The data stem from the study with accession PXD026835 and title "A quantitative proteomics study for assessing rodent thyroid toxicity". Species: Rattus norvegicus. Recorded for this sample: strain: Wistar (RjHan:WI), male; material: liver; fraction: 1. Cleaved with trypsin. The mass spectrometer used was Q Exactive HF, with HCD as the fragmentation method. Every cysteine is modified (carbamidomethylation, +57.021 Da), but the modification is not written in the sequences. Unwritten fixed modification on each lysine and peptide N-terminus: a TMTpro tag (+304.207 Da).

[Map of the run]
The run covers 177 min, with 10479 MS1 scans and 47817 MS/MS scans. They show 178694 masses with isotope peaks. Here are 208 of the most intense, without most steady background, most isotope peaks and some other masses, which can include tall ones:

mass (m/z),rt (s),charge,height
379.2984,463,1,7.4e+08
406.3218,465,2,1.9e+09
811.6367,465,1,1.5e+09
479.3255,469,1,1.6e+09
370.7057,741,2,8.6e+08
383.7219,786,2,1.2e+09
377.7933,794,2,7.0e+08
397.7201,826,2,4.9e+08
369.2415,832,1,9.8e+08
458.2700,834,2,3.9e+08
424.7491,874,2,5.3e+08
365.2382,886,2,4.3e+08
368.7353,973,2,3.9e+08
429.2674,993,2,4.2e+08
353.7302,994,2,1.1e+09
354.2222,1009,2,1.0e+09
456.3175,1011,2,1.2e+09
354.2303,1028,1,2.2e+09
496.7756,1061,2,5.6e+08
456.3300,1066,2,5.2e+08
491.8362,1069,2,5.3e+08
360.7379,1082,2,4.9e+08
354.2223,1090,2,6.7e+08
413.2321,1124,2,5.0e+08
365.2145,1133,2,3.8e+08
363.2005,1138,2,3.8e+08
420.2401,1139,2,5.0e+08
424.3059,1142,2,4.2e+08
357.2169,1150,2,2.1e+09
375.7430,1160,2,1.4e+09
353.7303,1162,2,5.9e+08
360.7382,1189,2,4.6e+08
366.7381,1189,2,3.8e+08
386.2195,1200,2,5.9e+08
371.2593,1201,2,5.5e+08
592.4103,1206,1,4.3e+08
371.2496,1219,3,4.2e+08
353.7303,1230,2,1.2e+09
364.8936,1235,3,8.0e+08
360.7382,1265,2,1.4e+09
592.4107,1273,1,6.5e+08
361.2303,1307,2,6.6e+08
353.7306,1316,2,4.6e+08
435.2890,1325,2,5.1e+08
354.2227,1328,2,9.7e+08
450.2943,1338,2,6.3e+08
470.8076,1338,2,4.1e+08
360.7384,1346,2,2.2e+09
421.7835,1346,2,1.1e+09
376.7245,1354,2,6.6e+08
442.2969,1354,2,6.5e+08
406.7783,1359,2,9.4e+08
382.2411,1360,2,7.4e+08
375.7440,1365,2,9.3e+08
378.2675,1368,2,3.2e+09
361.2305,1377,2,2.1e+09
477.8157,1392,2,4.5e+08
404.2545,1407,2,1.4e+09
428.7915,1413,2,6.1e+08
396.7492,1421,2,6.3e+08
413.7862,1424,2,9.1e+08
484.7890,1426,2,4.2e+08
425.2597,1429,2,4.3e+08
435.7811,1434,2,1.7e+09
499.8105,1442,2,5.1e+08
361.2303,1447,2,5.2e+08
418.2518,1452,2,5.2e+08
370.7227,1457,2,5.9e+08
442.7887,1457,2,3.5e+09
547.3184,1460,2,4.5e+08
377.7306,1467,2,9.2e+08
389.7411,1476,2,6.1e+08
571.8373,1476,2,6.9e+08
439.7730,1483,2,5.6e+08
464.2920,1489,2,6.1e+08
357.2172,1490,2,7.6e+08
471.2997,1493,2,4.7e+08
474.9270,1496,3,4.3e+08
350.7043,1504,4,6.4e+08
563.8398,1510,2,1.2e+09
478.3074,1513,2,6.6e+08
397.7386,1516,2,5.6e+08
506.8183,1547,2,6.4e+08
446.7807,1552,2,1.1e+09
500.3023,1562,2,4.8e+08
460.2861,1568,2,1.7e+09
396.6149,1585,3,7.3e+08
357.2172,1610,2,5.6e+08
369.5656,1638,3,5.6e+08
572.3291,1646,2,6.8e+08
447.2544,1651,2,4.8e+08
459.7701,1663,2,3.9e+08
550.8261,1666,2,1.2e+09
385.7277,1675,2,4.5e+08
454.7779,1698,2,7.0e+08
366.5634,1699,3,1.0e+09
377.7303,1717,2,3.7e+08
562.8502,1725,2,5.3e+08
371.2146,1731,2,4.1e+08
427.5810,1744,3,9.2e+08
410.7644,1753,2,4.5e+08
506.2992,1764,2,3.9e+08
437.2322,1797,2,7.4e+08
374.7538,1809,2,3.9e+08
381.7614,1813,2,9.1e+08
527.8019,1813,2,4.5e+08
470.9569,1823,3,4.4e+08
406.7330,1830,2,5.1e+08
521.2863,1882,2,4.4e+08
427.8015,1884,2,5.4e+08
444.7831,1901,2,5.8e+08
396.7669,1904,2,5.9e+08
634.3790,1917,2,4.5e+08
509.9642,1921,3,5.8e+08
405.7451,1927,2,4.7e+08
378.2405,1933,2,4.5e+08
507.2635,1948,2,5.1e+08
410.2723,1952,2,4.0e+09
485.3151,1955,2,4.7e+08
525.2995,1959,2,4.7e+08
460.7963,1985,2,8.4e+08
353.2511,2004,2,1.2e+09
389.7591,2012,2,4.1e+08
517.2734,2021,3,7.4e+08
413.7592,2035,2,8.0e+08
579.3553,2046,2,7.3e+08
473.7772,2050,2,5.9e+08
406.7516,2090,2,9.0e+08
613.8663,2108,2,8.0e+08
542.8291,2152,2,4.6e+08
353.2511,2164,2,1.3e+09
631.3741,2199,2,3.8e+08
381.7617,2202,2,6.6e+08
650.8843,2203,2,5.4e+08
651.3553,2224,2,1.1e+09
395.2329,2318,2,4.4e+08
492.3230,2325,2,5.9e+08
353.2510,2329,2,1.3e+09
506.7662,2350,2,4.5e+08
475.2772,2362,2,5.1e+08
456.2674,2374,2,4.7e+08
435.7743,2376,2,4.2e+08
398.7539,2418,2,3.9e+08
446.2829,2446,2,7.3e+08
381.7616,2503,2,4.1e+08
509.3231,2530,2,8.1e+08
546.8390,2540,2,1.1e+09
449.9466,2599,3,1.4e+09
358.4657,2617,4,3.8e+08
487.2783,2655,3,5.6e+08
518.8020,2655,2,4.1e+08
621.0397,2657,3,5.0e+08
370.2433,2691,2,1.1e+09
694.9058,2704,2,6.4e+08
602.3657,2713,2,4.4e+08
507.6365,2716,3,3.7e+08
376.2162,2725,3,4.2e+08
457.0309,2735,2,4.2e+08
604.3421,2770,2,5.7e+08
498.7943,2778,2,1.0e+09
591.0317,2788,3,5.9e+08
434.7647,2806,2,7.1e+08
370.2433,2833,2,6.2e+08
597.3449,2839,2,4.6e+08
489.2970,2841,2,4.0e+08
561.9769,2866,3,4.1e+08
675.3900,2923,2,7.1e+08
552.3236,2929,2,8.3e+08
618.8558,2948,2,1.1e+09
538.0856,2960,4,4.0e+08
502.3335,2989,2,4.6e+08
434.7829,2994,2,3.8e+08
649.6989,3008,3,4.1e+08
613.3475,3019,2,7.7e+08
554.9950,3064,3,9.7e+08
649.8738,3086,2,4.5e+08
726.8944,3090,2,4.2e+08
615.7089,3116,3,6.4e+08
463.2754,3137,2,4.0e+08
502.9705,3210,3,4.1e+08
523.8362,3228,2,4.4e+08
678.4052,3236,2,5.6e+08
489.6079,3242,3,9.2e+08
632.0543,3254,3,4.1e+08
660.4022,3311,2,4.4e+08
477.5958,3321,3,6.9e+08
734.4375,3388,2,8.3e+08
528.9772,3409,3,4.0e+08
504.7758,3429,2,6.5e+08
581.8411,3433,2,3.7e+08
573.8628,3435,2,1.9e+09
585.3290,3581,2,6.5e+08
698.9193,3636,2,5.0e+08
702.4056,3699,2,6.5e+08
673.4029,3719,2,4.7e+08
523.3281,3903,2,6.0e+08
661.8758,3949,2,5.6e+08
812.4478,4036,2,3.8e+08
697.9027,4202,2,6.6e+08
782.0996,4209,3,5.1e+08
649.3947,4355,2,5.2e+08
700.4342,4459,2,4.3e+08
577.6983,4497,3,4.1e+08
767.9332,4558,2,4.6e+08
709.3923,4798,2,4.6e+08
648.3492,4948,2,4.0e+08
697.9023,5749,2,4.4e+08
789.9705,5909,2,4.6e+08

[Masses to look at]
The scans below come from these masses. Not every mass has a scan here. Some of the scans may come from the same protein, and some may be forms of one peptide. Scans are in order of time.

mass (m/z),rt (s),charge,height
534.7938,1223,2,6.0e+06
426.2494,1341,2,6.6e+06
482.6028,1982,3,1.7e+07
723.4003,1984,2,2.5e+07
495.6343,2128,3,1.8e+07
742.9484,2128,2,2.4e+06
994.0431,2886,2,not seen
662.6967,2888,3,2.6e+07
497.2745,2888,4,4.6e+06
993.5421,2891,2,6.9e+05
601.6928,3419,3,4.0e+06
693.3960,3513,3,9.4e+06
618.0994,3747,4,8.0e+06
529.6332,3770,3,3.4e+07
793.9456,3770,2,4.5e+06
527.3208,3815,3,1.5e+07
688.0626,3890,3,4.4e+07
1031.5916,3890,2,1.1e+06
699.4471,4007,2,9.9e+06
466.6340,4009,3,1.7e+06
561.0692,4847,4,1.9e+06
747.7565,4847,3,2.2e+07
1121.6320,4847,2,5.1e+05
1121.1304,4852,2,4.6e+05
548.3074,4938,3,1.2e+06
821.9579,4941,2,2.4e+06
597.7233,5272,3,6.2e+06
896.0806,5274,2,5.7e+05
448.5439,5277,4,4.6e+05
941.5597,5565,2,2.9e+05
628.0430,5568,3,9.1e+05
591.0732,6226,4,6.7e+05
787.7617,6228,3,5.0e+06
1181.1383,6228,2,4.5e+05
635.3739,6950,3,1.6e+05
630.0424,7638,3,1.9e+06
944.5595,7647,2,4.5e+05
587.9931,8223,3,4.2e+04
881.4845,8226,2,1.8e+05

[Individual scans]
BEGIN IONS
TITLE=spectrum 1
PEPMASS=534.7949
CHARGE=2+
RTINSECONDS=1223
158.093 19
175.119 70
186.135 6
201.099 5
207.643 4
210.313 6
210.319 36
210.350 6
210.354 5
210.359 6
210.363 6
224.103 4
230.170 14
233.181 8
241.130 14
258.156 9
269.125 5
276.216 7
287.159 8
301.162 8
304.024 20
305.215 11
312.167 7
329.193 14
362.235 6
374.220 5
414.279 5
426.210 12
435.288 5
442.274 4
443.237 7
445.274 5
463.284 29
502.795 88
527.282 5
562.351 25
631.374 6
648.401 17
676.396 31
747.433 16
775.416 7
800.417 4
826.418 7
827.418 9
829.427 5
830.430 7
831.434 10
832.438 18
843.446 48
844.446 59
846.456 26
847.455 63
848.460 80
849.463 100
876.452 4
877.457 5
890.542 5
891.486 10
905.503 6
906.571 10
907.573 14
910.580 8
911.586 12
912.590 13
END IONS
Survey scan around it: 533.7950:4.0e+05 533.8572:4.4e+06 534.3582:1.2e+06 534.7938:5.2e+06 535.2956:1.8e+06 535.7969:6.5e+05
Candidate peptides:
#1 GTVNAM(ox)R (90%)
Source protein: Glutathione S-transferase kappa 1 (Gstk1, P24473)
Peaks accounted for: precursor-CH4SO^2+ (502.795), y1 (175.119), b4 (676.396), b2 (463.284), b3 (562.351), y1-NH3 (158.093), a4 (648.401), b5 (747.433), y3-CH4SO (329.193), tag ion (305.215), y2-CH4SO (258.156), y4-CH4SO (443.237), b1 (362.235), b2-H2O (445.274), a2 (435.288), b6-H2O (876.452)

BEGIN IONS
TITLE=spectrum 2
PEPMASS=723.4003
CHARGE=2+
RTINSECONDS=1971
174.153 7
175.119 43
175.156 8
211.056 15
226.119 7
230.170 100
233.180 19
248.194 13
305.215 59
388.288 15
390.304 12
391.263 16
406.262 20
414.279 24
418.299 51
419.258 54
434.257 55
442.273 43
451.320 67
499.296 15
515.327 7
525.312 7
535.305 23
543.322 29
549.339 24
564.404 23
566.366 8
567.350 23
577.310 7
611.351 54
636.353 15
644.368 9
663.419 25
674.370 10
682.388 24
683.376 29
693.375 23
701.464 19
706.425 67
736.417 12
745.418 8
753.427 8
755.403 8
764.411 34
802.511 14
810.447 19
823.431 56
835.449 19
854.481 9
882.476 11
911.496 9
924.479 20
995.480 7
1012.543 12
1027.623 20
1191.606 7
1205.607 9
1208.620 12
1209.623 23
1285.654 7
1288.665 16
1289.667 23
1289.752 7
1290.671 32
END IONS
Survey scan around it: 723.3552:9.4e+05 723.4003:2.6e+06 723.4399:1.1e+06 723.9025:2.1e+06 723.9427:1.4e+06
Candidate peptides:
#1 ETTGAACK (99%)
Source protein: Glutathione S-transferase kappa 1 (Gstk1, P24473)
Peaks accounted for: y1 (451.320), tag ion (305.215), b1 (434.257), y2 (611.351), b5 (764.411), y3 (682.388), b4 (693.375), b2 (535.305), a1 (406.262), y5 (810.447), b6 (835.449), b3 (636.353), y7 (1012.543), a5 (736.417), y6 (911.496), y4 (753.427), b7 (995.480)

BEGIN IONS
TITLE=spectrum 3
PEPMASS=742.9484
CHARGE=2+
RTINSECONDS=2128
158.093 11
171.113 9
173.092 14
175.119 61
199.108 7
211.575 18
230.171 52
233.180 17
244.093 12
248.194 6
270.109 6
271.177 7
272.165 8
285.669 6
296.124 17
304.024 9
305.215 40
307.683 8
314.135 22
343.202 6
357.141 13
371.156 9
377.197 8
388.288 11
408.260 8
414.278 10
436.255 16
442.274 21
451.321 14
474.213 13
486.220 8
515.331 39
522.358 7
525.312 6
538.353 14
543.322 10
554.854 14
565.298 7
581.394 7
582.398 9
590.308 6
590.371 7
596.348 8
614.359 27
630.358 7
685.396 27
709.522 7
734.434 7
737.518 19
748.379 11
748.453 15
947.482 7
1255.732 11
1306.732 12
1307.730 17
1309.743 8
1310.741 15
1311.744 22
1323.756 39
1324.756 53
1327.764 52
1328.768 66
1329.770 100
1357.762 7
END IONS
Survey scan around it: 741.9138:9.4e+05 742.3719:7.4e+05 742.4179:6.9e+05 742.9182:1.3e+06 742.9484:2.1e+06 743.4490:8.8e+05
Candidate peptides:
#1 KGTVNAMR (90%)
Source protein: Glutathione S-transferase kappa 1 (Gstk1, P24473)
Peaks accounted for: y1 (175.119), tag ion (305.215), b1 (737.518), b5^2+ (554.854), y4-NH3 (474.213), y7 (748.379), y1-NH3 (158.093), y3 (377.197), a1 (709.522), b6^2+ (590.371), precursor-NH3^2+ (734.434), y5 (590.308)

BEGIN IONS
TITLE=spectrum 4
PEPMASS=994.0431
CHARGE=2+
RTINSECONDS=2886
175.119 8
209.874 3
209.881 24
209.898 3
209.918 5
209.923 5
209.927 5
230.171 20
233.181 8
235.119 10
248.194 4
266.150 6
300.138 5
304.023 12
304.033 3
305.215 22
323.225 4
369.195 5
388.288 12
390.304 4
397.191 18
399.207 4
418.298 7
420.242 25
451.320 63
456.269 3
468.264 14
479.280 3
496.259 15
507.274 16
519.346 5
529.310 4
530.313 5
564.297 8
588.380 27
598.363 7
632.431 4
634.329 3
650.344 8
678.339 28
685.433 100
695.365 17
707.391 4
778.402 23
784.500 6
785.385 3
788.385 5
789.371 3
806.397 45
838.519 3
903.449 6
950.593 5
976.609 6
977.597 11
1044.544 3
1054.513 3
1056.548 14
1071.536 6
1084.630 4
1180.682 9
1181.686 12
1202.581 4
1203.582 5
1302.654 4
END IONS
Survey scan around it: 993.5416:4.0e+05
Candidate peptides:
#1 DSGNQPPAMVPHK picked at isotope +1 (99%)
Source protein: Glutathione S-transferase kappa 1 (Gstk1, P24473)
Peaks accounted for: y3 (685.433), y1 (451.320), b5 (806.397), b4 (678.339), y2 (588.380), b1 (420.242), a5 (778.402), tag ion (305.215), int(PPAM) (397.191), b2 (507.274), int(PPAMV) (496.259), y8 iso1 (1181.686), int(PH) (235.119), y8 (1180.682), b3 (564.297), a4 (650.344), int(PPA) (266.150), b8 (1071.536), y4 (784.500), b6 (903.449), b9 iso1 (1203.582), int(PAM) (300.138), b5-H2O (788.385), int(PAMV) (399.207), b9 (1202.581), a2 (479.280), b8-NH3 (1054.513), b5-NH3 (789.371)

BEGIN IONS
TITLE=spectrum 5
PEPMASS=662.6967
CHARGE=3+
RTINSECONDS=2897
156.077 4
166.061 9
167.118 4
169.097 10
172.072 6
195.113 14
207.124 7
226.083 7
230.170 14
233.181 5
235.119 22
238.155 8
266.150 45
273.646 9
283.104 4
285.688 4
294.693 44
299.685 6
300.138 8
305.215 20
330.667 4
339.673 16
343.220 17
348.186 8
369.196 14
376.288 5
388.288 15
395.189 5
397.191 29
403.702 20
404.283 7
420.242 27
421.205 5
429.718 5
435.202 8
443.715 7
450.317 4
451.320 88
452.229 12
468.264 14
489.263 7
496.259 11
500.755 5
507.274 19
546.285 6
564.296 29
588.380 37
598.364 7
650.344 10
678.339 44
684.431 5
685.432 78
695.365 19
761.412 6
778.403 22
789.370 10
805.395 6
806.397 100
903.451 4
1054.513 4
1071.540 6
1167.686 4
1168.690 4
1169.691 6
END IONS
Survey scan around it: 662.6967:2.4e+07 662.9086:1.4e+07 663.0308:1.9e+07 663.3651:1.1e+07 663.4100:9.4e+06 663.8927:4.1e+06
Candidate peptides:
#1 DSGNQPPAMVPHK (99%)
Source protein: Glutathione S-transferase kappa 1 (Gstk1, P24473)
Peaks accounted for: b5 (806.397), y1 (451.320), y3 (685.432), int(PPA) (266.150), y2^2+ (294.693), b4 (678.339), y2 (588.380), int(PPAM) (397.191), b3 (564.296), b1 (420.242), int(PH) (235.119), a5 (778.403), tag ion (305.215), b2 (507.274), y3^2+ (343.220), int(PP) (195.113), int(PPAMV) (496.259), b5-NH3 (789.370), a4 (650.344), int(PA) (169.097), int(PAM) (300.138), int(PH-CO) (207.124), b2-H2O (489.263), b8 (1071.540), int(GN) (172.072), b3-H2O (546.285), int(PP-CO) (167.118), b6 (903.451), b8-NH3 (1054.513)

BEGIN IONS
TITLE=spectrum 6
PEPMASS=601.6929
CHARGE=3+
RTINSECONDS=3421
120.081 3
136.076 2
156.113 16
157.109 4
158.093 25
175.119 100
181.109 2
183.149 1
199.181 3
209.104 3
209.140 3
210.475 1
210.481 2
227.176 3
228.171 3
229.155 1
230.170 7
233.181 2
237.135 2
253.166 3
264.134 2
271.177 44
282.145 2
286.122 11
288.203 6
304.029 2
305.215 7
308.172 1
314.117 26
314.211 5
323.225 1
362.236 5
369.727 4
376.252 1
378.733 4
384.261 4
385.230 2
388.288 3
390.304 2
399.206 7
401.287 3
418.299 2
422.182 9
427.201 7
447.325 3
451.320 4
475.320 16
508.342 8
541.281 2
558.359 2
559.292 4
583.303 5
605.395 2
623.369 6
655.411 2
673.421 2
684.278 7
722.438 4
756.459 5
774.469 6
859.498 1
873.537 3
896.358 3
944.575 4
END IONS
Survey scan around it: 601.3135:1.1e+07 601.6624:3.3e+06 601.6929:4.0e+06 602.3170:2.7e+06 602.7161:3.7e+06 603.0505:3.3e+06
Candidate peptides:
#1 GLPTTVAHVDGK (99%)
Source protein: Glutathione S-transferase kappa 1 (Gstk1, P24473)
Peaks accounted for: b2 (475.320), y2 (508.342), tag ion (305.215), y3 (623.369), b5 (774.469), b1 (362.236), b5-H2O (756.459), y1 (451.320), y4 (722.438), b7 (944.575), a2 (447.325), b6 (873.537), b4-H2O (655.411), b4 (673.421), y5 (859.498)

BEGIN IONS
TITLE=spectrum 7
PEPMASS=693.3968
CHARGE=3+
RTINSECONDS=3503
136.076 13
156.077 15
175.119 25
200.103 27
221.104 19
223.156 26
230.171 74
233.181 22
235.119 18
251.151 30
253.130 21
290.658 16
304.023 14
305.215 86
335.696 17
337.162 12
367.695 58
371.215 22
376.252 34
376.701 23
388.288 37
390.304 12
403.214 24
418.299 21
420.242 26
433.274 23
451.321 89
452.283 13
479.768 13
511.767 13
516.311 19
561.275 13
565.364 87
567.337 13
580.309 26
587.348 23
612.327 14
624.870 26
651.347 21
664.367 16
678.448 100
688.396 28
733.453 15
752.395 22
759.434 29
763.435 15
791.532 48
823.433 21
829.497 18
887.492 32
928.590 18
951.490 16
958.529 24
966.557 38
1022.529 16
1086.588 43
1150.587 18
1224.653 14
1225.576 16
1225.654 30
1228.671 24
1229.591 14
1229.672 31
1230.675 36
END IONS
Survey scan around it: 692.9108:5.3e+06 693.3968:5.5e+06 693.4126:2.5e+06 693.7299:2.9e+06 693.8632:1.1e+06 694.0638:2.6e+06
Candidate peptides:
#1 AGM(ox)ATAQAQHLLNK (99%)
Source protein: Glutathione S-transferase kappa 1 (Gstk1, P24473)
Peaks accounted for: y3 (678.448), y1 (451.321), y2 (565.364), tag ion (305.215), y4 (791.532), b9-CH4SO (1086.588), b1 (376.252), b7-CH4SO (887.492), b6-CH4SO (759.434), b5-CH4SO (688.396), b3 (580.309), b8-CH4SO (958.529), b4-CH4SO (587.348), b2 (433.274), b5 (752.395), b6 (823.433), b4 (651.347), b3-CH4SO (516.311), y5 (928.590), b9 (1150.587), b8 (1022.529), b7 (951.490), int(AQH) (337.162)

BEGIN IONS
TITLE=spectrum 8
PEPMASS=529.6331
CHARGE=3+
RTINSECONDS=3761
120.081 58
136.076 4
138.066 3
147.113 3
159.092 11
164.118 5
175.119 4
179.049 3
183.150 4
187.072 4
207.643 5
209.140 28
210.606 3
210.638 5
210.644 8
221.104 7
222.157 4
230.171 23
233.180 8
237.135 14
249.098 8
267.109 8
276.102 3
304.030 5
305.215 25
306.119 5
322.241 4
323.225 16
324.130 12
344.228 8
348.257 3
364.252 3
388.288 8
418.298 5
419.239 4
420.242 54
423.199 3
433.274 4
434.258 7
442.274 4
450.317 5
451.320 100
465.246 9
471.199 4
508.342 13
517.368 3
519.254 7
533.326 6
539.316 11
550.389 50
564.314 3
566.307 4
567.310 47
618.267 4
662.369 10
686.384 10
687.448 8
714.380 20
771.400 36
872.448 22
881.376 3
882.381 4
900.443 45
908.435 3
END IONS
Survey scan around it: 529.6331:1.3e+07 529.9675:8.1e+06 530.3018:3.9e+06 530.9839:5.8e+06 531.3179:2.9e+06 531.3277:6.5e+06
Candidate peptides:
#1 DFFGEHVK (99%)
Source protein: Glutathione S-transferase kappa 1 (Gstk1, P24473)
Peaks accounted for: y1 (451.320), F immonium (120.081), b1 (420.242), y2 (550.389), b2 (567.310), b5 (900.443), b4 (771.400), int(HV-CO) (209.140), tag ion (305.215), a5 (872.448), b3 (714.380), int(HV) (237.135), int(GEH) (324.130), a2 (539.316), a3 (686.384), y3 (687.448), int(EH-H2O) (249.098), int(EH) (267.109), y3^2+ (344.228), b6^2+ (519.254), int(GEH-H2O) (306.119), int(FGEH) (471.199), int(GE) (187.072), int(GEHV) (423.199)

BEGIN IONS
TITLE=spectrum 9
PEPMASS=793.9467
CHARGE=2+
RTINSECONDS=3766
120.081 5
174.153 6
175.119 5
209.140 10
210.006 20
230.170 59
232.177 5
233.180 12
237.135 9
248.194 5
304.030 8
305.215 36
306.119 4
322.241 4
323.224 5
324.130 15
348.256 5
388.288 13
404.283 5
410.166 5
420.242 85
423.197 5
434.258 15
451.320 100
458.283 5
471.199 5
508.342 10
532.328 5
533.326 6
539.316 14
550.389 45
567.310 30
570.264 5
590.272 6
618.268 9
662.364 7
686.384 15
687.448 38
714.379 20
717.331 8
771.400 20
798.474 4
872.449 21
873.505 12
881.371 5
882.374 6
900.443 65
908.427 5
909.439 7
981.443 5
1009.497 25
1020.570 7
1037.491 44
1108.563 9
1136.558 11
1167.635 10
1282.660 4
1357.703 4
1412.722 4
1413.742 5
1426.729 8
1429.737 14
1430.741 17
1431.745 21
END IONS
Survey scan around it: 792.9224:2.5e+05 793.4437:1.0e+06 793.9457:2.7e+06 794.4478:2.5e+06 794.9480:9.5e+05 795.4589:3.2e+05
Same neutral mass as scan 8, in a different charge state and at about the same time. The peaks in common include scan 8's b1, b2, b3, b4, b5, y1, y2 and y3.
Candidate peptides:
#1 DFFGEHVK (99%)
Source protein: Glutathione S-transferase kappa 1 (Gstk1, P24473)
Peaks accounted for: y1 (451.320), b1 (420.242), b5 (900.443), y2 (550.389), y3 (687.448), tag ion (305.215), b2 (567.310), a5 (872.449), b3 (714.379), b4 (771.400), a3 (686.384), int(GEH) (324.130), a2 (539.316), y5 (873.505), int(HV-CO) (209.140), int(HV) (237.135), F immonium (120.081), int(FGEH) (471.199), int(GEHV) (423.197), y4-H2O (798.474), int(GEH-H2O) (306.119)

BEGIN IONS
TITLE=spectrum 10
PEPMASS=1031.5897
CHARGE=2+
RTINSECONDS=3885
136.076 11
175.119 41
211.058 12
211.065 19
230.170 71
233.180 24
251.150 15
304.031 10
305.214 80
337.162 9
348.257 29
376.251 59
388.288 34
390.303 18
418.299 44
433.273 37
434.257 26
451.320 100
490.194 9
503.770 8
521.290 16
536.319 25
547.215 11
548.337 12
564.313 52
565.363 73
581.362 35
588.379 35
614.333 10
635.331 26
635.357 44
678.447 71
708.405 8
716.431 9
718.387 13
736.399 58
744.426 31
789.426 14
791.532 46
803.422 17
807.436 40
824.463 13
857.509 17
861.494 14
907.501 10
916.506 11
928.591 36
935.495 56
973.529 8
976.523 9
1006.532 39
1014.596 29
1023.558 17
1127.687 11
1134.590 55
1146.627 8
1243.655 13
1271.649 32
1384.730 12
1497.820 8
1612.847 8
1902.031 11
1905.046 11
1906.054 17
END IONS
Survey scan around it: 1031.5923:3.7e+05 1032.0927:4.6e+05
Against scan 7, the neutral mass is about 16.00 Da lighter. Recurring here: that scan's b1, b2, y1, y2, y3, y4 and y5. Shifted by that mass: scan 7's b3 to 564.313, b4 to 635.357, b5 to 736.399, b6 to 807.436, b7 to 935.495.
Candidate peptides:
#1 AGMATAQAQHLLNK (99%)
Source protein: Glutathione S-transferase kappa 1 (Gstk1, P24473)
Peaks accounted for: y1 (451.320), tag ion (305.214), y2 (565.363), y3 (678.447), b1 (376.251), b5 (736.399), b7 (935.495), b9 (1134.590), b3 (564.313), y4 (791.532), b4 (635.357), b6 (807.436), b8 (1006.532), b2 (433.273), y5 (928.591), b10 (1271.649), a1 (348.257), a3 (536.319), int(HL) (251.150), b6-H2O (789.426), b5-H2O (718.387), a10 (1243.655), y2-NH3 (548.337), b11 (1384.730), y7 (1127.687), a7 (907.501), int(AQH) (337.162), a5 (708.405), b12 (1497.820)

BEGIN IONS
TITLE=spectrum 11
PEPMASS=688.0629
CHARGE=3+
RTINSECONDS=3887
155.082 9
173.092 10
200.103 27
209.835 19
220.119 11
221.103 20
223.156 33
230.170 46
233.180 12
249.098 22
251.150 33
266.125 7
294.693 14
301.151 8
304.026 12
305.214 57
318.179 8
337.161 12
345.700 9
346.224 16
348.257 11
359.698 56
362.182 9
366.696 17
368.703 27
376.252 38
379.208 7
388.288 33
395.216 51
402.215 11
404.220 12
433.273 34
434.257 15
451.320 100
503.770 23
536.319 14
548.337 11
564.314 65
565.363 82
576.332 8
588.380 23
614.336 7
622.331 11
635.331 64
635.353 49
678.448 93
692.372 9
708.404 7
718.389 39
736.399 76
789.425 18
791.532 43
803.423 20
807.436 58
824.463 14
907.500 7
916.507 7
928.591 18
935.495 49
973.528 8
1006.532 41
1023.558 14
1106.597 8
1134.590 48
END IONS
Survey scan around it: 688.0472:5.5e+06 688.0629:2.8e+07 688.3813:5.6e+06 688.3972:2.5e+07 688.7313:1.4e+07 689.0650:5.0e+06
Same neutral mass as scan 10, at another charge and at about the same time. The peaks in common include that scan's b7, b8, b9, y1, y2, y3, y4 and y5.
Candidate peptides:
#1 AGMATAQAQHLLNK (99%)
Source protein: Glutathione S-transferase kappa 1 (Gstk1, P24473)
Peaks accounted for: y1 (451.320), y3 (678.448), y2 (565.363), b5 (736.399), b3 (564.314), b6 (807.436), tag ion (305.214), b7 (935.495), b4 (635.353), b9 (1134.590), y4 (791.532), b8 (1006.532), b5-H2O (718.389), b1 (376.252), b2 (433.273), int(HL-CO) (223.156), int(HL) (251.150), int(AQ) (200.103), y5 (928.591), b6-H2O (789.425), a3 (536.319), int(AQH) (337.161), a1 (348.257), y2-NH3 (548.337), int(AT) (173.092), int(AT-H2O) (155.082), a9 (1106.597), int(TAQ) (301.151), a7 (907.500), int(QHL) (379.208), int(QH) (266.125), a5 (708.404)

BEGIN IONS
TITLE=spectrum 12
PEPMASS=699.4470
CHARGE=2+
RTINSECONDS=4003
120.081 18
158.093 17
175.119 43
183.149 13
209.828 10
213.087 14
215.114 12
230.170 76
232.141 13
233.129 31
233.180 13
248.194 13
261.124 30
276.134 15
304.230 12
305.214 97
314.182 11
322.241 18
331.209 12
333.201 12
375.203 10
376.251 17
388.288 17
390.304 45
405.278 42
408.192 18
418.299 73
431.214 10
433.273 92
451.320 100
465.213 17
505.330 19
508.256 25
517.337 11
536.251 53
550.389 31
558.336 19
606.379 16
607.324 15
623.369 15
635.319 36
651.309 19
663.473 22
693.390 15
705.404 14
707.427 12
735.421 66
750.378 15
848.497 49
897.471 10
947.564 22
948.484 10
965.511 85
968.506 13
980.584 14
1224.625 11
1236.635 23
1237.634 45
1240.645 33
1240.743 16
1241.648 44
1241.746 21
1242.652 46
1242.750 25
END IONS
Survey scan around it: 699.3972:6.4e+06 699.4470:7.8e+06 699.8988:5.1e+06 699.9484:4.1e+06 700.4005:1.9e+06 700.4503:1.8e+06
Candidate peptides:
#1 ISTELVK (99%)
Source protein: Glutathione S-transferase kappa 1 (Gstk1, P24473)
Peaks accounted for: y1 (451.320), tag ion (305.214), b1 (418.299), b4 (735.421), b5 (848.497), a1 (390.304), y2 (550.389), y3 (663.473), b2 (505.330), b3 (606.379), a4 (707.427), int(STEL) (431.214)

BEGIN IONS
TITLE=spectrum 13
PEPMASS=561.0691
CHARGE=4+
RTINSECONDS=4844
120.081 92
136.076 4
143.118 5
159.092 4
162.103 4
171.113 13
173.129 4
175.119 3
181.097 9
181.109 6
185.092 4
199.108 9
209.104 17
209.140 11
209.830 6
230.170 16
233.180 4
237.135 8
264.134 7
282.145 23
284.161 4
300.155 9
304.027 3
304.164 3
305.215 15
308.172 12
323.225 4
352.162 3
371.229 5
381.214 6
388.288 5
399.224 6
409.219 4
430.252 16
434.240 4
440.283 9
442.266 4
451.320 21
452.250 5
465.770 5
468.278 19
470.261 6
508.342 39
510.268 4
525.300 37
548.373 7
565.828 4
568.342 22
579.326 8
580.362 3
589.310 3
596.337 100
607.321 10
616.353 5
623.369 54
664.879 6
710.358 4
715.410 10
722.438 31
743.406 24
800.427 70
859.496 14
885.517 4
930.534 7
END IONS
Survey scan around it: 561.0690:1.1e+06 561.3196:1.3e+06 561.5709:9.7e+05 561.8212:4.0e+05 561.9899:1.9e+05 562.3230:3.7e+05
Compared with scan 6, the neutral mass is about 438.19 Da heavier. Shared peaks include scan 6's y1, y2, y3, y4 and y5. Moved by the same mass: scan 6's b1 to 800.427 (b5 here).
Candidate peptides:
#1 YGAFGLPTTVAHVDGK (99%)
Source protein: Glutathione S-transferase kappa 1 (Gstk1, P24473)
Peaks accounted for: b3 (596.337), F immonium (120.081), b5 (800.427), y3 (623.369), y2 (508.342), b2 (525.300), y4 (722.438), b4 (743.406), int(PTT-H2O) (282.145), a3 (568.342), y1 (451.320), b1 (468.278), int(AH) (209.104), y5^2+ (430.252), tag ion (305.215), y5 (859.496), int(GL) (171.113), int(VAH) (308.172), int(HV-CO) (209.140), int(PTTVAH) (607.321), a4 (715.410), int(PT) (199.108), a1 (440.283), int(PT-H2O) (181.097), int(PTT) (300.155), int(HV) (237.135), y6 (930.534), int(PTTVA) (470.261), int(AH-CO) (181.109), int(PTTV) (399.224), y10^2+ (664.879), y9^2+ (616.353), int(GL-CO) (143.118), y6^2+ (465.770), int(TVAH) (409.219), y8^2+ (565.828), Y immonium (136.076), int(HVD) (352.162)

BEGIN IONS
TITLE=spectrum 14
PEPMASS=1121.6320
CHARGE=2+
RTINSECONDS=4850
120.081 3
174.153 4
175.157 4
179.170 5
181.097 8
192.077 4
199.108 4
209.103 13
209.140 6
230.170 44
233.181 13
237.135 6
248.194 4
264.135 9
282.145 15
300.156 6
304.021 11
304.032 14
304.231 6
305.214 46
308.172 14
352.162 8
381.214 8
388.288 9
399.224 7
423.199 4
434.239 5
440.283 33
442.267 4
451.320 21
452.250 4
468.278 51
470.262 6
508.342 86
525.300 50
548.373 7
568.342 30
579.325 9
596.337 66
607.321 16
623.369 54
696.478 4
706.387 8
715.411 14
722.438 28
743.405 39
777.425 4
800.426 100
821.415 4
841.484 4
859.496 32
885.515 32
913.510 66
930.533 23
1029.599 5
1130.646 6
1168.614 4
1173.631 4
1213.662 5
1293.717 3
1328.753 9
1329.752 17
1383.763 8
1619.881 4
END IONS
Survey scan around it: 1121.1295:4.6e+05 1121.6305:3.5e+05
Candidate peptides:
#1 YGAFGLPTTVAHVDGK picked at isotope +1 (99%)
Source protein: Glutathione S-transferase kappa 1 (Gstk1, P24473)
Peaks accounted for: b5 (800.426), y2 (508.342), b6 (913.510), b3 (596.337), y3 (623.369), b1 (468.278), b2 (525.300), tag ion (305.214), b4 (743.405), a1 (440.283), y5 (859.496), a6 (885.515), a3 (568.342), y4 (722.438), y6 (930.533), y1 (451.320), y10 iso1 (1329.752), int(PTTVAH) (607.321), int(PTT-H2O) (282.145), int(VAH) (308.172), a4 (715.411), int(AH) (209.103), y10 (1328.753), int(HVD) (352.162), int(PT-H2O) (181.097), int(PTTV) (399.224), int(PTT) (300.156), int(HV-CO) (209.140), y8 (1130.646), int(HV) (237.135), int(PTTVA) (470.262), y7 (1029.599), int(PT) (199.108), y5-H2O (841.484), int(AHVD) (423.199), F immonium (120.081), b10-H2O (1293.717)

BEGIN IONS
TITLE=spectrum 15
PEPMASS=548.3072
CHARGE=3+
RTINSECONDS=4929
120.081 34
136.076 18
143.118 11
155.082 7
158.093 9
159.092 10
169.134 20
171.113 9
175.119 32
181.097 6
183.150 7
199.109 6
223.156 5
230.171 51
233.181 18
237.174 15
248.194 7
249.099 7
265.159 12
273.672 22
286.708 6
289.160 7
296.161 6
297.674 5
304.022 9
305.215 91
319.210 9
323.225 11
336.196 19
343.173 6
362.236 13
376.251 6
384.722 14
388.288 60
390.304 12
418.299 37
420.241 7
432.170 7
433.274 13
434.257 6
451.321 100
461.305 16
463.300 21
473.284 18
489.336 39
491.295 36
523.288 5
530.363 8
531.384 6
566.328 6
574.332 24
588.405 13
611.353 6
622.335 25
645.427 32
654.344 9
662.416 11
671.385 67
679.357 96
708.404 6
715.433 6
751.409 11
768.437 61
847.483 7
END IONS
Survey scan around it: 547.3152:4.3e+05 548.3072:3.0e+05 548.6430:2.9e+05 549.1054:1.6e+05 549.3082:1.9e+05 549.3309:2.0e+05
Candidate peptides:
#1 WMGPVPPTLNAR (99%)
Source protein: Glutathione S-transferase kappa 1 (Gstk1, P24473)
Peaks accounted for: b3 (679.357), tag ion (305.215), y6 (671.385), y7 (768.437), b1 (491.295), y1 (175.119), b2 (622.335), y5 (574.332), a1 (463.300), y6^2+ (336.196), y4 (473.284), y7^2+ (384.722), y7-NH3 (751.409), W immonium (159.092), y1-NH3 (158.093), int(PPT) (296.161), y3-NH3 (343.173), y8^2+ (434.257), int(PPTLN) (523.288)

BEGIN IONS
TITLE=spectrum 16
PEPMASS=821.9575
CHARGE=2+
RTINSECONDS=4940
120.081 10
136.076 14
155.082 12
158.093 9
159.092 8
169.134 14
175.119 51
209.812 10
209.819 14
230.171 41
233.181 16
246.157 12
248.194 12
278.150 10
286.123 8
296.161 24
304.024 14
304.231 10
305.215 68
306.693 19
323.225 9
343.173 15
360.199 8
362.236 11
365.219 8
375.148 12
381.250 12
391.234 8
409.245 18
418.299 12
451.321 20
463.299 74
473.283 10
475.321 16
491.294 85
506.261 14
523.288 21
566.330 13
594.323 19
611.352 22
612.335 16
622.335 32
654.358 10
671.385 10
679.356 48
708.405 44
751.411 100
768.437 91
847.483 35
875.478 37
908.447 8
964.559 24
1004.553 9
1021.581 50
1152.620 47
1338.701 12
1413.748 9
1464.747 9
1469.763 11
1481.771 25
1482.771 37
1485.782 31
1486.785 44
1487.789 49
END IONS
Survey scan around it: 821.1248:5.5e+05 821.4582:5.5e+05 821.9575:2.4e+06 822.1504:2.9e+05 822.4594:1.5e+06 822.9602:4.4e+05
Same neutral mass as scan 15, in a different charge state and at about the same time. The peaks in common include that scan's b1, b2, b3, y1, y4, y6 and y7.
Candidate peptides:
#1 WMGPVPPTLNAR (99%)
Source protein: Glutathione S-transferase kappa 1 (Gstk1, P24473)
Peaks accounted for: y7-NH3 (751.411), y7 (768.437), b1 (491.294), a1 (463.299), tag ion (305.215), y1 (175.119), y10 (1021.581), b3 (679.356), y11 (1152.620), b5 (875.478), a5 (847.483), b2 (622.335), int(PPT) (296.161), y9 (964.559), int(PPTLN) (523.288), int(PPTLNA) (594.323), int(PPTL) (409.245), y3-NH3 (343.173), int(GP) (155.082), y2 (246.157), y4 (473.283), int(PPT-H2O) (278.150), y6 (671.385), y6-NH3 (654.358), y1-NH3 (158.093), y10-NH3 (1004.553), int(PVPP) (391.234), W immonium (159.092), int(MGP) (286.123), y3 (360.199)

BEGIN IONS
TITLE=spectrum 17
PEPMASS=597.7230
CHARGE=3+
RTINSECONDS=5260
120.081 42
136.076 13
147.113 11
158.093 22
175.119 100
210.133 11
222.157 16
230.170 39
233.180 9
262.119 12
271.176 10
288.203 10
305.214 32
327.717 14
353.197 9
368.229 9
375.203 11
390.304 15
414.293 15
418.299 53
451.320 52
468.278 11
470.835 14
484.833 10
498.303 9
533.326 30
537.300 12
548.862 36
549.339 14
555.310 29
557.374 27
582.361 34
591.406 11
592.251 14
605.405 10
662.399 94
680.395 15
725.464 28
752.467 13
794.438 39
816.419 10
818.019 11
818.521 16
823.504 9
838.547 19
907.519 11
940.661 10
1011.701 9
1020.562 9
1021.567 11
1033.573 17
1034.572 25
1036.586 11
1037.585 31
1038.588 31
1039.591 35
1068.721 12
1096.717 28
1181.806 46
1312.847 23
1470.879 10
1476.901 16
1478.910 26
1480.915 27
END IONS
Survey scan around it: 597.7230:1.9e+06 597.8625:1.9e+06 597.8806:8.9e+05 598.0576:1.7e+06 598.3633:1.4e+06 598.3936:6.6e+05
Candidate peptides:
#1 LRPALLAGIMK (99%)
Source protein: Glutathione S-transferase kappa 1 (Gstk1, P24473)
Peaks accounted for: b1 (418.299), y1 (451.320), b8^2+ (548.862), y2 (582.361), tag ion (305.214), b4-NH3 (725.464), b8 (1096.717), b2-NH3 (557.374), b5-NH3 (838.547), a1 (390.304), b3-NH3^2+ (327.717), y4 (752.467), a8 (1068.721), b6^2+ (484.833), b9^2+ (605.405), y5 (823.504)
Likely interfering peptide: LDFNLIR [z=2] - y1 (175.119), y2 (288.203), b2 (533.326), y5 (662.399), b3 (680.395), b4 (794.438), b5 (907.519)

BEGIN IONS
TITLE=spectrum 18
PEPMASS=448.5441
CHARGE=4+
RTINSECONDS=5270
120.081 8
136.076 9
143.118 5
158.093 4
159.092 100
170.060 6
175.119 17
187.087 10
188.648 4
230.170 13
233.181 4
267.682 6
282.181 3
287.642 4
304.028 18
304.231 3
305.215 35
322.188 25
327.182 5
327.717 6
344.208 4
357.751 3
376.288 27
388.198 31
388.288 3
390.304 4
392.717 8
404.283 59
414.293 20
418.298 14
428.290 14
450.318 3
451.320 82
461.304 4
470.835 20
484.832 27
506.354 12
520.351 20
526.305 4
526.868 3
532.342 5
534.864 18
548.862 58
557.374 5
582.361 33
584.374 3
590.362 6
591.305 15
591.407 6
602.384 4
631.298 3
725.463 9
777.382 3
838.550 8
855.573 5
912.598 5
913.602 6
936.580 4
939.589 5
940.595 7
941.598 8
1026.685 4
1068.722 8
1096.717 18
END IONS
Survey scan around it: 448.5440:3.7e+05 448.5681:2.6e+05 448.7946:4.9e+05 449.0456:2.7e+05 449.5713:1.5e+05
Same neutral mass as scan 17, at another charge and at about the same time. Recurring here: scan 17's b1, b6^2+, b8, b8^2+, y1 and y2.
Candidate peptides:
#1 LRPALLAGIMK (99%)
Source protein: Glutathione S-transferase kappa 1 (Gstk1, P24473)
Peaks accounted for: y1 (451.320), b8^2+ (548.862), tag ion (305.215), y2 (582.361), b6^2+ (484.832), b7^2+ (520.351), b8 (1096.717), b5^2+ (428.290), b1 (418.298), b4-NH3 (725.463), b5-NH3 (838.550), a8 (1068.722), b3-NH3^2+ (327.717), b2-NH3 (557.374), b5 (855.573), a1 (390.304), y6 (936.580), int(PAL) (282.181)

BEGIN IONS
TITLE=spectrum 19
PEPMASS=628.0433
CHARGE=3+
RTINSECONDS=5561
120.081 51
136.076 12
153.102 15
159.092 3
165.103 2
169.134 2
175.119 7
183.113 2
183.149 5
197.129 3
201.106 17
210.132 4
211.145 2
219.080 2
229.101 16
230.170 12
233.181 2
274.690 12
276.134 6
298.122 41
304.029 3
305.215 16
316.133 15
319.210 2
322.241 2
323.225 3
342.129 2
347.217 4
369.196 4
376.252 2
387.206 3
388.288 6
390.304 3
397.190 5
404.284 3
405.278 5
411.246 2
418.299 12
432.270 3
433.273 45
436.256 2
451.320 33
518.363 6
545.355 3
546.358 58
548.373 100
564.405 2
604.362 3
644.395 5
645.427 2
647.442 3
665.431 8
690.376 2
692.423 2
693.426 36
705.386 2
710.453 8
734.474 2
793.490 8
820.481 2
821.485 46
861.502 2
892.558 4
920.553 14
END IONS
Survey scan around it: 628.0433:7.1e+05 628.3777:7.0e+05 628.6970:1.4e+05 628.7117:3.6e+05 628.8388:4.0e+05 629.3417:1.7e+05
Candidate peptides:
#1 QLFQVPMSVPK (99%)
Source protein: Glutathione S-transferase kappa 1 (Gstk1, P24473)
Peaks accounted for: y2 (548.373), b2 (546.358), F immonium (120.081), b4 (821.485), b1 (433.273), int(PMS-H2O) (298.122), b3 (693.426), y1 (451.320), int(PM-CO) (201.106), tag ion (305.215), int(PM) (229.101), int(PMS) (316.133), b5 (920.553), y2^2+ (274.690), a4 (793.490), a3 (665.431), a2 (518.363), int(FQ) (276.134), a1 (405.278), a5 (892.558), y3 (647.442), int(VP) (197.129), int(MS) (219.080), y4 (734.474), int(VP-CO) (169.134)

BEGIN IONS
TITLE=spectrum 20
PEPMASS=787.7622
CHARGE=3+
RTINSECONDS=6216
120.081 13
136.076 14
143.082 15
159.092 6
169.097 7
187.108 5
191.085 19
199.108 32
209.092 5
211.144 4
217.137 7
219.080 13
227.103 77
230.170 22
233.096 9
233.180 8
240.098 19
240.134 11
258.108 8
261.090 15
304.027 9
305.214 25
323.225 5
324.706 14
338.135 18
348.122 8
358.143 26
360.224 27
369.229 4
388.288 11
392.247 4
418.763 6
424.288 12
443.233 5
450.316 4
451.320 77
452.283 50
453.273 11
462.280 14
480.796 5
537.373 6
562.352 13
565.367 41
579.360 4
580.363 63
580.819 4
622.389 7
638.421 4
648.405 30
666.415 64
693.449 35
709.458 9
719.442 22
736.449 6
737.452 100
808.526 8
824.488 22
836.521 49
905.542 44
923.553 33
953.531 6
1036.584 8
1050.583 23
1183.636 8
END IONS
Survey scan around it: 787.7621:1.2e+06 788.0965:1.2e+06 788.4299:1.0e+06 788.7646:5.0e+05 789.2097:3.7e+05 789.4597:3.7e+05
Candidate peptides:
#1 FLTAVSMEQPEMLEK (99%)
Source protein: Glutathione S-transferase kappa 1 (Gstk1, P24473)
Peaks accounted for: b4 (737.452), int(PE) (227.103), y1 (451.320), b3 (666.415), y2 (580.363), b1 (452.283), b5 (836.521), b6-H2O (905.542), b2 (565.367), y3 (693.449), b6 (923.553), int(PE-CO) (199.108), b3-H2O (648.405), int(PEM) (358.143), tag ion (305.214), y6 (1050.583), y4 (824.488), b4-H2O (719.442), int(SM-CO) (191.085), int(EQ-H2O) (240.098), int(ME) (261.090), int(SM) (219.080), y2-H2O (562.352), F immonium (120.081), a1 (424.288), a4 (709.458), int(ME-CO) (233.096), int(SME) (348.122), b8 (1183.636), int(EQ) (258.108), b7-H2O (1036.584), a5 (808.526), int(VS-H2O) (169.097), y5 (953.531), a2 (537.373), int(VS) (187.108), int(PE-H2O) (209.092), y7-H2O^2+ (580.819), a3 (638.421)

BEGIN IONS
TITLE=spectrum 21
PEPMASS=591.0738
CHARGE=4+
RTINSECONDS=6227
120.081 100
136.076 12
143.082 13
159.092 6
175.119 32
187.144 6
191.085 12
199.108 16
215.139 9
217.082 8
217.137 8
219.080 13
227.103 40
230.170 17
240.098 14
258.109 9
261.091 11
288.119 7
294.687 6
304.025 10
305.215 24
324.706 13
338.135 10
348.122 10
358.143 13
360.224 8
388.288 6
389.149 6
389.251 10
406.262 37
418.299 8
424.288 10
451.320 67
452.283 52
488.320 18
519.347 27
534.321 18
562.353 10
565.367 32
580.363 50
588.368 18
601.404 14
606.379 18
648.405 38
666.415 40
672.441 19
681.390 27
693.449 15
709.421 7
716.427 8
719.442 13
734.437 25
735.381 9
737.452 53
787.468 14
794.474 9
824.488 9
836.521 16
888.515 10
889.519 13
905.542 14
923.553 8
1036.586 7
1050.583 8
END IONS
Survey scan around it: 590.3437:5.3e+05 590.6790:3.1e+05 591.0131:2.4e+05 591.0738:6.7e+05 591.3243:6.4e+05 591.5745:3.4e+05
Same neutral mass as scan 20, at another charge and at about the same time. Recurring here: that scan's b4, b5, b6, y1, y2, y3, y4 and y6.
Candidate peptides:
#1 FLTAVSMEQPEMLEK (99%)
Source protein: Glutathione S-transferase kappa 1 (Gstk1, P24473)
Peaks accounted for: F immonium (120.081), y1 (451.320), b4 (737.452), b1 (452.283), y2 (580.363), b3 (666.415), int(PE) (227.103), b3-H2O (648.405), b2 (565.367), tag ion (305.215), int(PE-CO) (199.108), b5 (836.521), y3 (693.449), b6-H2O (905.542), int(EQ-H2O) (240.098), int(SM) (219.080), b4-H2O (719.442), int(PEM) (358.143), int(SM-CO) (191.085), int(ME) (261.091), int(SME) (348.122), a1 (424.288), y2-H2O (562.353), int(LT) (215.139), y4 (824.488), int(EQ) (258.109), b6 (923.553), y6 (1050.583), b7-H2O (1036.586), int(MEQ) (389.149), int(LT-CO) (187.144)
Likely interfering peptide: TLSQFTDALVTIR [z=3] - y1 (175.119), y3 (389.251), y4 (488.320), b2 (519.347), y5 (601.404), b3 (606.379), y6 (672.441), b4 (734.437), y7 (787.468), y8 (888.515)

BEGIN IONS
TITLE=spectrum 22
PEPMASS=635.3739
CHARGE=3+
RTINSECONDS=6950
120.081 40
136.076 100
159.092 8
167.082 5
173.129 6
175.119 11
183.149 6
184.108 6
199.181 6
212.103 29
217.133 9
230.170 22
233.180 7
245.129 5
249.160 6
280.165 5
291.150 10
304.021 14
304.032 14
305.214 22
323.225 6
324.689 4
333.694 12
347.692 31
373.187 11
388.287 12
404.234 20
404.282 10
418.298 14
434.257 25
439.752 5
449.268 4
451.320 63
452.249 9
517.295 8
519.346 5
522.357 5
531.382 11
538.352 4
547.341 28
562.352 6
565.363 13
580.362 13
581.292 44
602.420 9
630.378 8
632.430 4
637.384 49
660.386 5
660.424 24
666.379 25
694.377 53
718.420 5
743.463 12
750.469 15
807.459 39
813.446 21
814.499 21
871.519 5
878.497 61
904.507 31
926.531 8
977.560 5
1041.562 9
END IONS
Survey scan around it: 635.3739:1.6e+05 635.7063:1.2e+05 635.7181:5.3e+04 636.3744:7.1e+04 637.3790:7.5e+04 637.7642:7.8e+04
Candidate peptides:
#1 M(ox)ELLAYLLGEK (99%)
Source protein: Glutathione S-transferase kappa 1 (Gstk1, P24473)
Peaks accounted for: Y immonium (136.076), y1 (451.320), b5 (878.497), b3 (694.377), y3 (637.384), b2 (581.292), b4 (807.459), a3 (666.379), tag ion (305.214), b5-CH4SO (814.499), y4 (750.469), y2 (580.362), b4-CH4SO (743.463), b1 (452.249), b6 (1041.562), b3-CH4SO (630.378), b2-CH4SO (517.295), y2-H2O (562.352), y10-NH3^2+ (718.420), b6-CH4SO (977.560)

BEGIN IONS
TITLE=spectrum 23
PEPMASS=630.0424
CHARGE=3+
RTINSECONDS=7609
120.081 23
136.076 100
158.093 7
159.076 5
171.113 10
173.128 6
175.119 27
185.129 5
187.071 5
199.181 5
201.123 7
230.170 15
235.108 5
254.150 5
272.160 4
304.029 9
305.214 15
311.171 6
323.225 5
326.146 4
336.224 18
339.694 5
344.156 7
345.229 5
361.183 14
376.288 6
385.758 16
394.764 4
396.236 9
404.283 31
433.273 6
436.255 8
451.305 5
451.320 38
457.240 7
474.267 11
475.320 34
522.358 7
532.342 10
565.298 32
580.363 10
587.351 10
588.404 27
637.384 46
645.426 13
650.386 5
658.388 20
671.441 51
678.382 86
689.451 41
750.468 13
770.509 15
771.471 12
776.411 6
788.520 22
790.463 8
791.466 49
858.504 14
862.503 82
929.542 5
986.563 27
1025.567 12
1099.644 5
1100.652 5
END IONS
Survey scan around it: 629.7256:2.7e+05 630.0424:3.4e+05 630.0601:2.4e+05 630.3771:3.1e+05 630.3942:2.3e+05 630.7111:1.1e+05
Against scan 22, the neutral mass is about 15.99 Da lighter. Shared peaks include scan 22's y1, y2, y3 and y4. Shifted by that mass: scan 22's b1 to 436.255, b2 to 565.298, b3 to 678.382, b4 to 791.466, b5 to 862.503.
Candidate peptides:
#1 MELLAYLLGEK (99%)
Source protein: Glutathione S-transferase kappa 1 (Gstk1, P24473)
Peaks accounted for: Y immonium (136.076), b3 (678.382), b5 (862.503), b4 (791.466), y3 (637.384), y1 (451.320), b2 (565.298), tag ion (305.214), y4 (750.468), b6 (1025.567), y2 (580.363), int(LG) (171.113), b1 (436.255), a3 (650.386), int(AY) (235.108), int(GE-CO) (159.076), int(LA) (185.129), int(GE) (187.071)

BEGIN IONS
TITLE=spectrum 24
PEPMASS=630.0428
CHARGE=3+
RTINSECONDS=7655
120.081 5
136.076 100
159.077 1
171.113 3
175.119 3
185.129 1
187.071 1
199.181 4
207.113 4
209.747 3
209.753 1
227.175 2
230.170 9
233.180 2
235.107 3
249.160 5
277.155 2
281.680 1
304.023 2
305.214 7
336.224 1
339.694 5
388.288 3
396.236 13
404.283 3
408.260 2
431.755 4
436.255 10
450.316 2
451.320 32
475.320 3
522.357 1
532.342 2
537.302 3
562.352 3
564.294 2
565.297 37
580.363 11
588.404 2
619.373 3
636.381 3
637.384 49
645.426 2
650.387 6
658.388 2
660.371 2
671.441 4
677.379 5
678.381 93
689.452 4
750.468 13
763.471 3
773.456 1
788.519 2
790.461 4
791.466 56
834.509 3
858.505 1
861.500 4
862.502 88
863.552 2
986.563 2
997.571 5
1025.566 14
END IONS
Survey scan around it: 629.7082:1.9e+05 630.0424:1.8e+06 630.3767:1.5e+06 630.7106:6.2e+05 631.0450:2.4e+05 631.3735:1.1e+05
Same precursor as scan 23. Recurring here: that scan's b3, b4, b5, b6, y1, y2, y3 and y4.
Candidate peptides:
#1 MELLAYLLGEK (99%)
Source protein: Glutathione S-transferase kappa 1 (Gstk1, P24473)
Peaks accounted for: Y immonium (136.076), b3 (678.381), b5 (862.502), b4 (791.466), y3 (637.384), b2 (565.297), y1 (451.320), b6 (1025.566), y4 (750.468), y2 (580.363), b1 (436.255), tag ion (305.214), a3 (650.387), int(YL-CO) (249.160), a6 (997.571), int(LL-CO) (199.181), int(AY-CO) (207.113), a4 (763.471), a2 (537.302), a5 (834.509), y3-H2O (619.373), int(AY) (235.107), int(LG) (171.113), y2-H2O (562.352), int(LL) (227.175), int(YL) (277.155), b3-H2O (660.371), a1 (408.260), y5 (863.552), y2-H2O^2+ (281.680), int(LA) (185.129), b4-H2O (773.456), int(GE) (187.071), int(GE-CO) (159.077)

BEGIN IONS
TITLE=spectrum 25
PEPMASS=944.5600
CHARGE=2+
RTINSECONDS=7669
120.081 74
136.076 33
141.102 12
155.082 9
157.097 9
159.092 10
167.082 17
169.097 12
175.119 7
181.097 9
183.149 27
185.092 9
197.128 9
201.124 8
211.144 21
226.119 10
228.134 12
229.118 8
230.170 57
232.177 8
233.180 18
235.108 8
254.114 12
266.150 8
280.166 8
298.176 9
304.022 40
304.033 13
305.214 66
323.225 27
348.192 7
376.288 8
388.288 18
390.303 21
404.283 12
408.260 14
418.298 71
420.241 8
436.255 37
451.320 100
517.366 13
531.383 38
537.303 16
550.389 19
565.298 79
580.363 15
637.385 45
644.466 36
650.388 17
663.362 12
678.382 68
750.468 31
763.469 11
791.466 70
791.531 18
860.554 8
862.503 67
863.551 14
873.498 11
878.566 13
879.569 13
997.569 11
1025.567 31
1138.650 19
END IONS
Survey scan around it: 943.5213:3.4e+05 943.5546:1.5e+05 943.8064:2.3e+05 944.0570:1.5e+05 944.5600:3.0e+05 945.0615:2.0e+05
Same neutral mass as scan 23, in a different charge state. The peaks in common include scan 23's b3, b4, b5, b6, y1, y2, y3 and y4.
Candidate peptides:
#1 MELLAYLLGEK (99%)
Source protein: Glutathione S-transferase kappa 1 (Gstk1, P24473)
Peaks accounted for: y1 (451.320), b2 (565.298), b4 (791.466), b3 (678.382), b5 (862.503), tag ion (305.214), y3 (637.385), b1 (436.255), Y immonium (136.076), y4 (750.468), b6 (1025.567), b7 (1138.650), a3 (650.388), a2 (537.303), y2 (580.363), y5 (863.551), a1 (408.260), a6 (997.569), a4 (763.469), int(AY) (235.108), int(LAY) (348.192)

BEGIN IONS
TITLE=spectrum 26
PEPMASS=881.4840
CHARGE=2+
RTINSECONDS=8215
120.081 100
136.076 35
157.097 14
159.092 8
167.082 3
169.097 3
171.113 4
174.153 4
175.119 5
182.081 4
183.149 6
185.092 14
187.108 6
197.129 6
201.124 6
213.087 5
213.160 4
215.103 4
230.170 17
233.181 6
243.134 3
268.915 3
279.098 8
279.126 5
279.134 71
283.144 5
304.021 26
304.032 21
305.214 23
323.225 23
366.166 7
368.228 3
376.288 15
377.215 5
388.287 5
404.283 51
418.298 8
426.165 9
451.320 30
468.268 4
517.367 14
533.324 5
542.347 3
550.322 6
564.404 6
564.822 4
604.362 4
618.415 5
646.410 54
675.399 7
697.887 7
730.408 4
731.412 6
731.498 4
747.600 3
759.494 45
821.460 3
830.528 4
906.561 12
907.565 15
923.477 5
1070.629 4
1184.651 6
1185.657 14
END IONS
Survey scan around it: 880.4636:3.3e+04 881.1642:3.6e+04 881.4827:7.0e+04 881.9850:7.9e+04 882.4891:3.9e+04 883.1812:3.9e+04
Candidate peptides:
#1 VLELFYDVLSPY (99%)
Source protein: Glutathione S-transferase kappa 1 (Gstk1, P24473)
Peaks accounted for: F immonium (120.081), y2 (279.134), b3 (646.410), b1 (404.283), b4 (759.494), Y immonium (136.076), tag ion (305.214), a1 (376.288), b2 (517.367), int(SP-CO) (157.097), int(SP) (185.092), b5 (906.561), int(FYD) (426.165), int(YD) (279.098), y3 (366.166), b7 (1184.651), int(LS) (201.124), int(DV-CO) (187.108), a3 (618.415), int(DV) (215.103), y1 (182.081), a4 (731.498), int(VL) (213.160), int(LE) (243.134), int(SP-H2O) (167.082)

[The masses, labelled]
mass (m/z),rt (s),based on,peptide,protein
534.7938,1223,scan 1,GTVNAM(ox)R,Gstk1
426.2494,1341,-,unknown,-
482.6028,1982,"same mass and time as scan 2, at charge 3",ETTGAACK,Gstk1
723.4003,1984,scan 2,ETTGAACK,Gstk1
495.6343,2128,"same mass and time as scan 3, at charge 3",KGTVNAMR,Gstk1
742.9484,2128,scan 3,KGTVNAMR,Gstk1
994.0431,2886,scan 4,DSGNQPPAMVPHK picked at isotope +1,Gstk1
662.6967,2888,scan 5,DSGNQPPAMVPHK,Gstk1
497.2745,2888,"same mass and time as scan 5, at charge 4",DSGNQPPAMVPHK,Gstk1
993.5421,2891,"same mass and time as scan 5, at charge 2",DSGNQPPAMVPHK,Gstk1
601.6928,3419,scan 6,GLPTTVAHVDGK,Gstk1
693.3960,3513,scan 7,AGM(ox)ATAQAQHLLNK,Gstk1
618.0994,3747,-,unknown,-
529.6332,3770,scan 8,DFFGEHVK,Gstk1
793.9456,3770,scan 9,DFFGEHVK,Gstk1
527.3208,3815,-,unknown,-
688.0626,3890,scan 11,AGMATAQAQHLLNK,Gstk1
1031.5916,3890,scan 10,AGMATAQAQHLLNK,Gstk1
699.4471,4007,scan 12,ISTELVK,Gstk1
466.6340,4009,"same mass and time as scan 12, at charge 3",ISTELVK,Gstk1
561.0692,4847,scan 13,YGAFGLPTTVAHVDGK,Gstk1
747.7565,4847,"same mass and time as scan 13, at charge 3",YGAFGLPTTVAHVDGK,Gstk1
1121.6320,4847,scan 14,YGAFGLPTTVAHVDGK picked at isotope +1,Gstk1
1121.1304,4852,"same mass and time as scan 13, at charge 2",YGAFGLPTTVAHVDGK,Gstk1
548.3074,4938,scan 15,WMGPVPPTLNAR,Gstk1
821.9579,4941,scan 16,WMGPVPPTLNAR,Gstk1
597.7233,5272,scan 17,LRPALLAGIMK,Gstk1
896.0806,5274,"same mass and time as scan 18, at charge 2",LRPALLAGIMK,Gstk1
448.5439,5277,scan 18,LRPALLAGIMK,Gstk1
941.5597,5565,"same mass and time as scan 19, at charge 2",QLFQVPMSVPK,Gstk1
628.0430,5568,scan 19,QLFQVPMSVPK,Gstk1
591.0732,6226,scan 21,FLTAVSMEQPEMLEK,Gstk1
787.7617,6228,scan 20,FLTAVSMEQPEMLEK,Gstk1
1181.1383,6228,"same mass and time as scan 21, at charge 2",FLTAVSMEQPEMLEK,Gstk1
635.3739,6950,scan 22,M(ox)ELLAYLLGEK,Gstk1
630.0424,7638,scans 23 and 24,MELLAYLLGEK,Gstk1
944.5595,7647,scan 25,MELLAYLLGEK,Gstk1
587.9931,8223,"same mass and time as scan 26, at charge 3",VLELFYDVLSPY,Gstk1
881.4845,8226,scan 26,VLELFYDVLSPY,Gstk1

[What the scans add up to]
- Scans 1, 2, 3, 4, 5, 6, 7, 8, 9, 10, 11, 12, 13, 14, 15, 16, 17, 18, 19, 20, 21, 22, 23, 24, 25 and 26: 15 peptides of Glutathione S-transferase kappa 1 (Gstk1, P24473). These scans cover residues 7-18, 39-62, 75-116, 145-165, 170-193 and 203-225 of its 226 residues.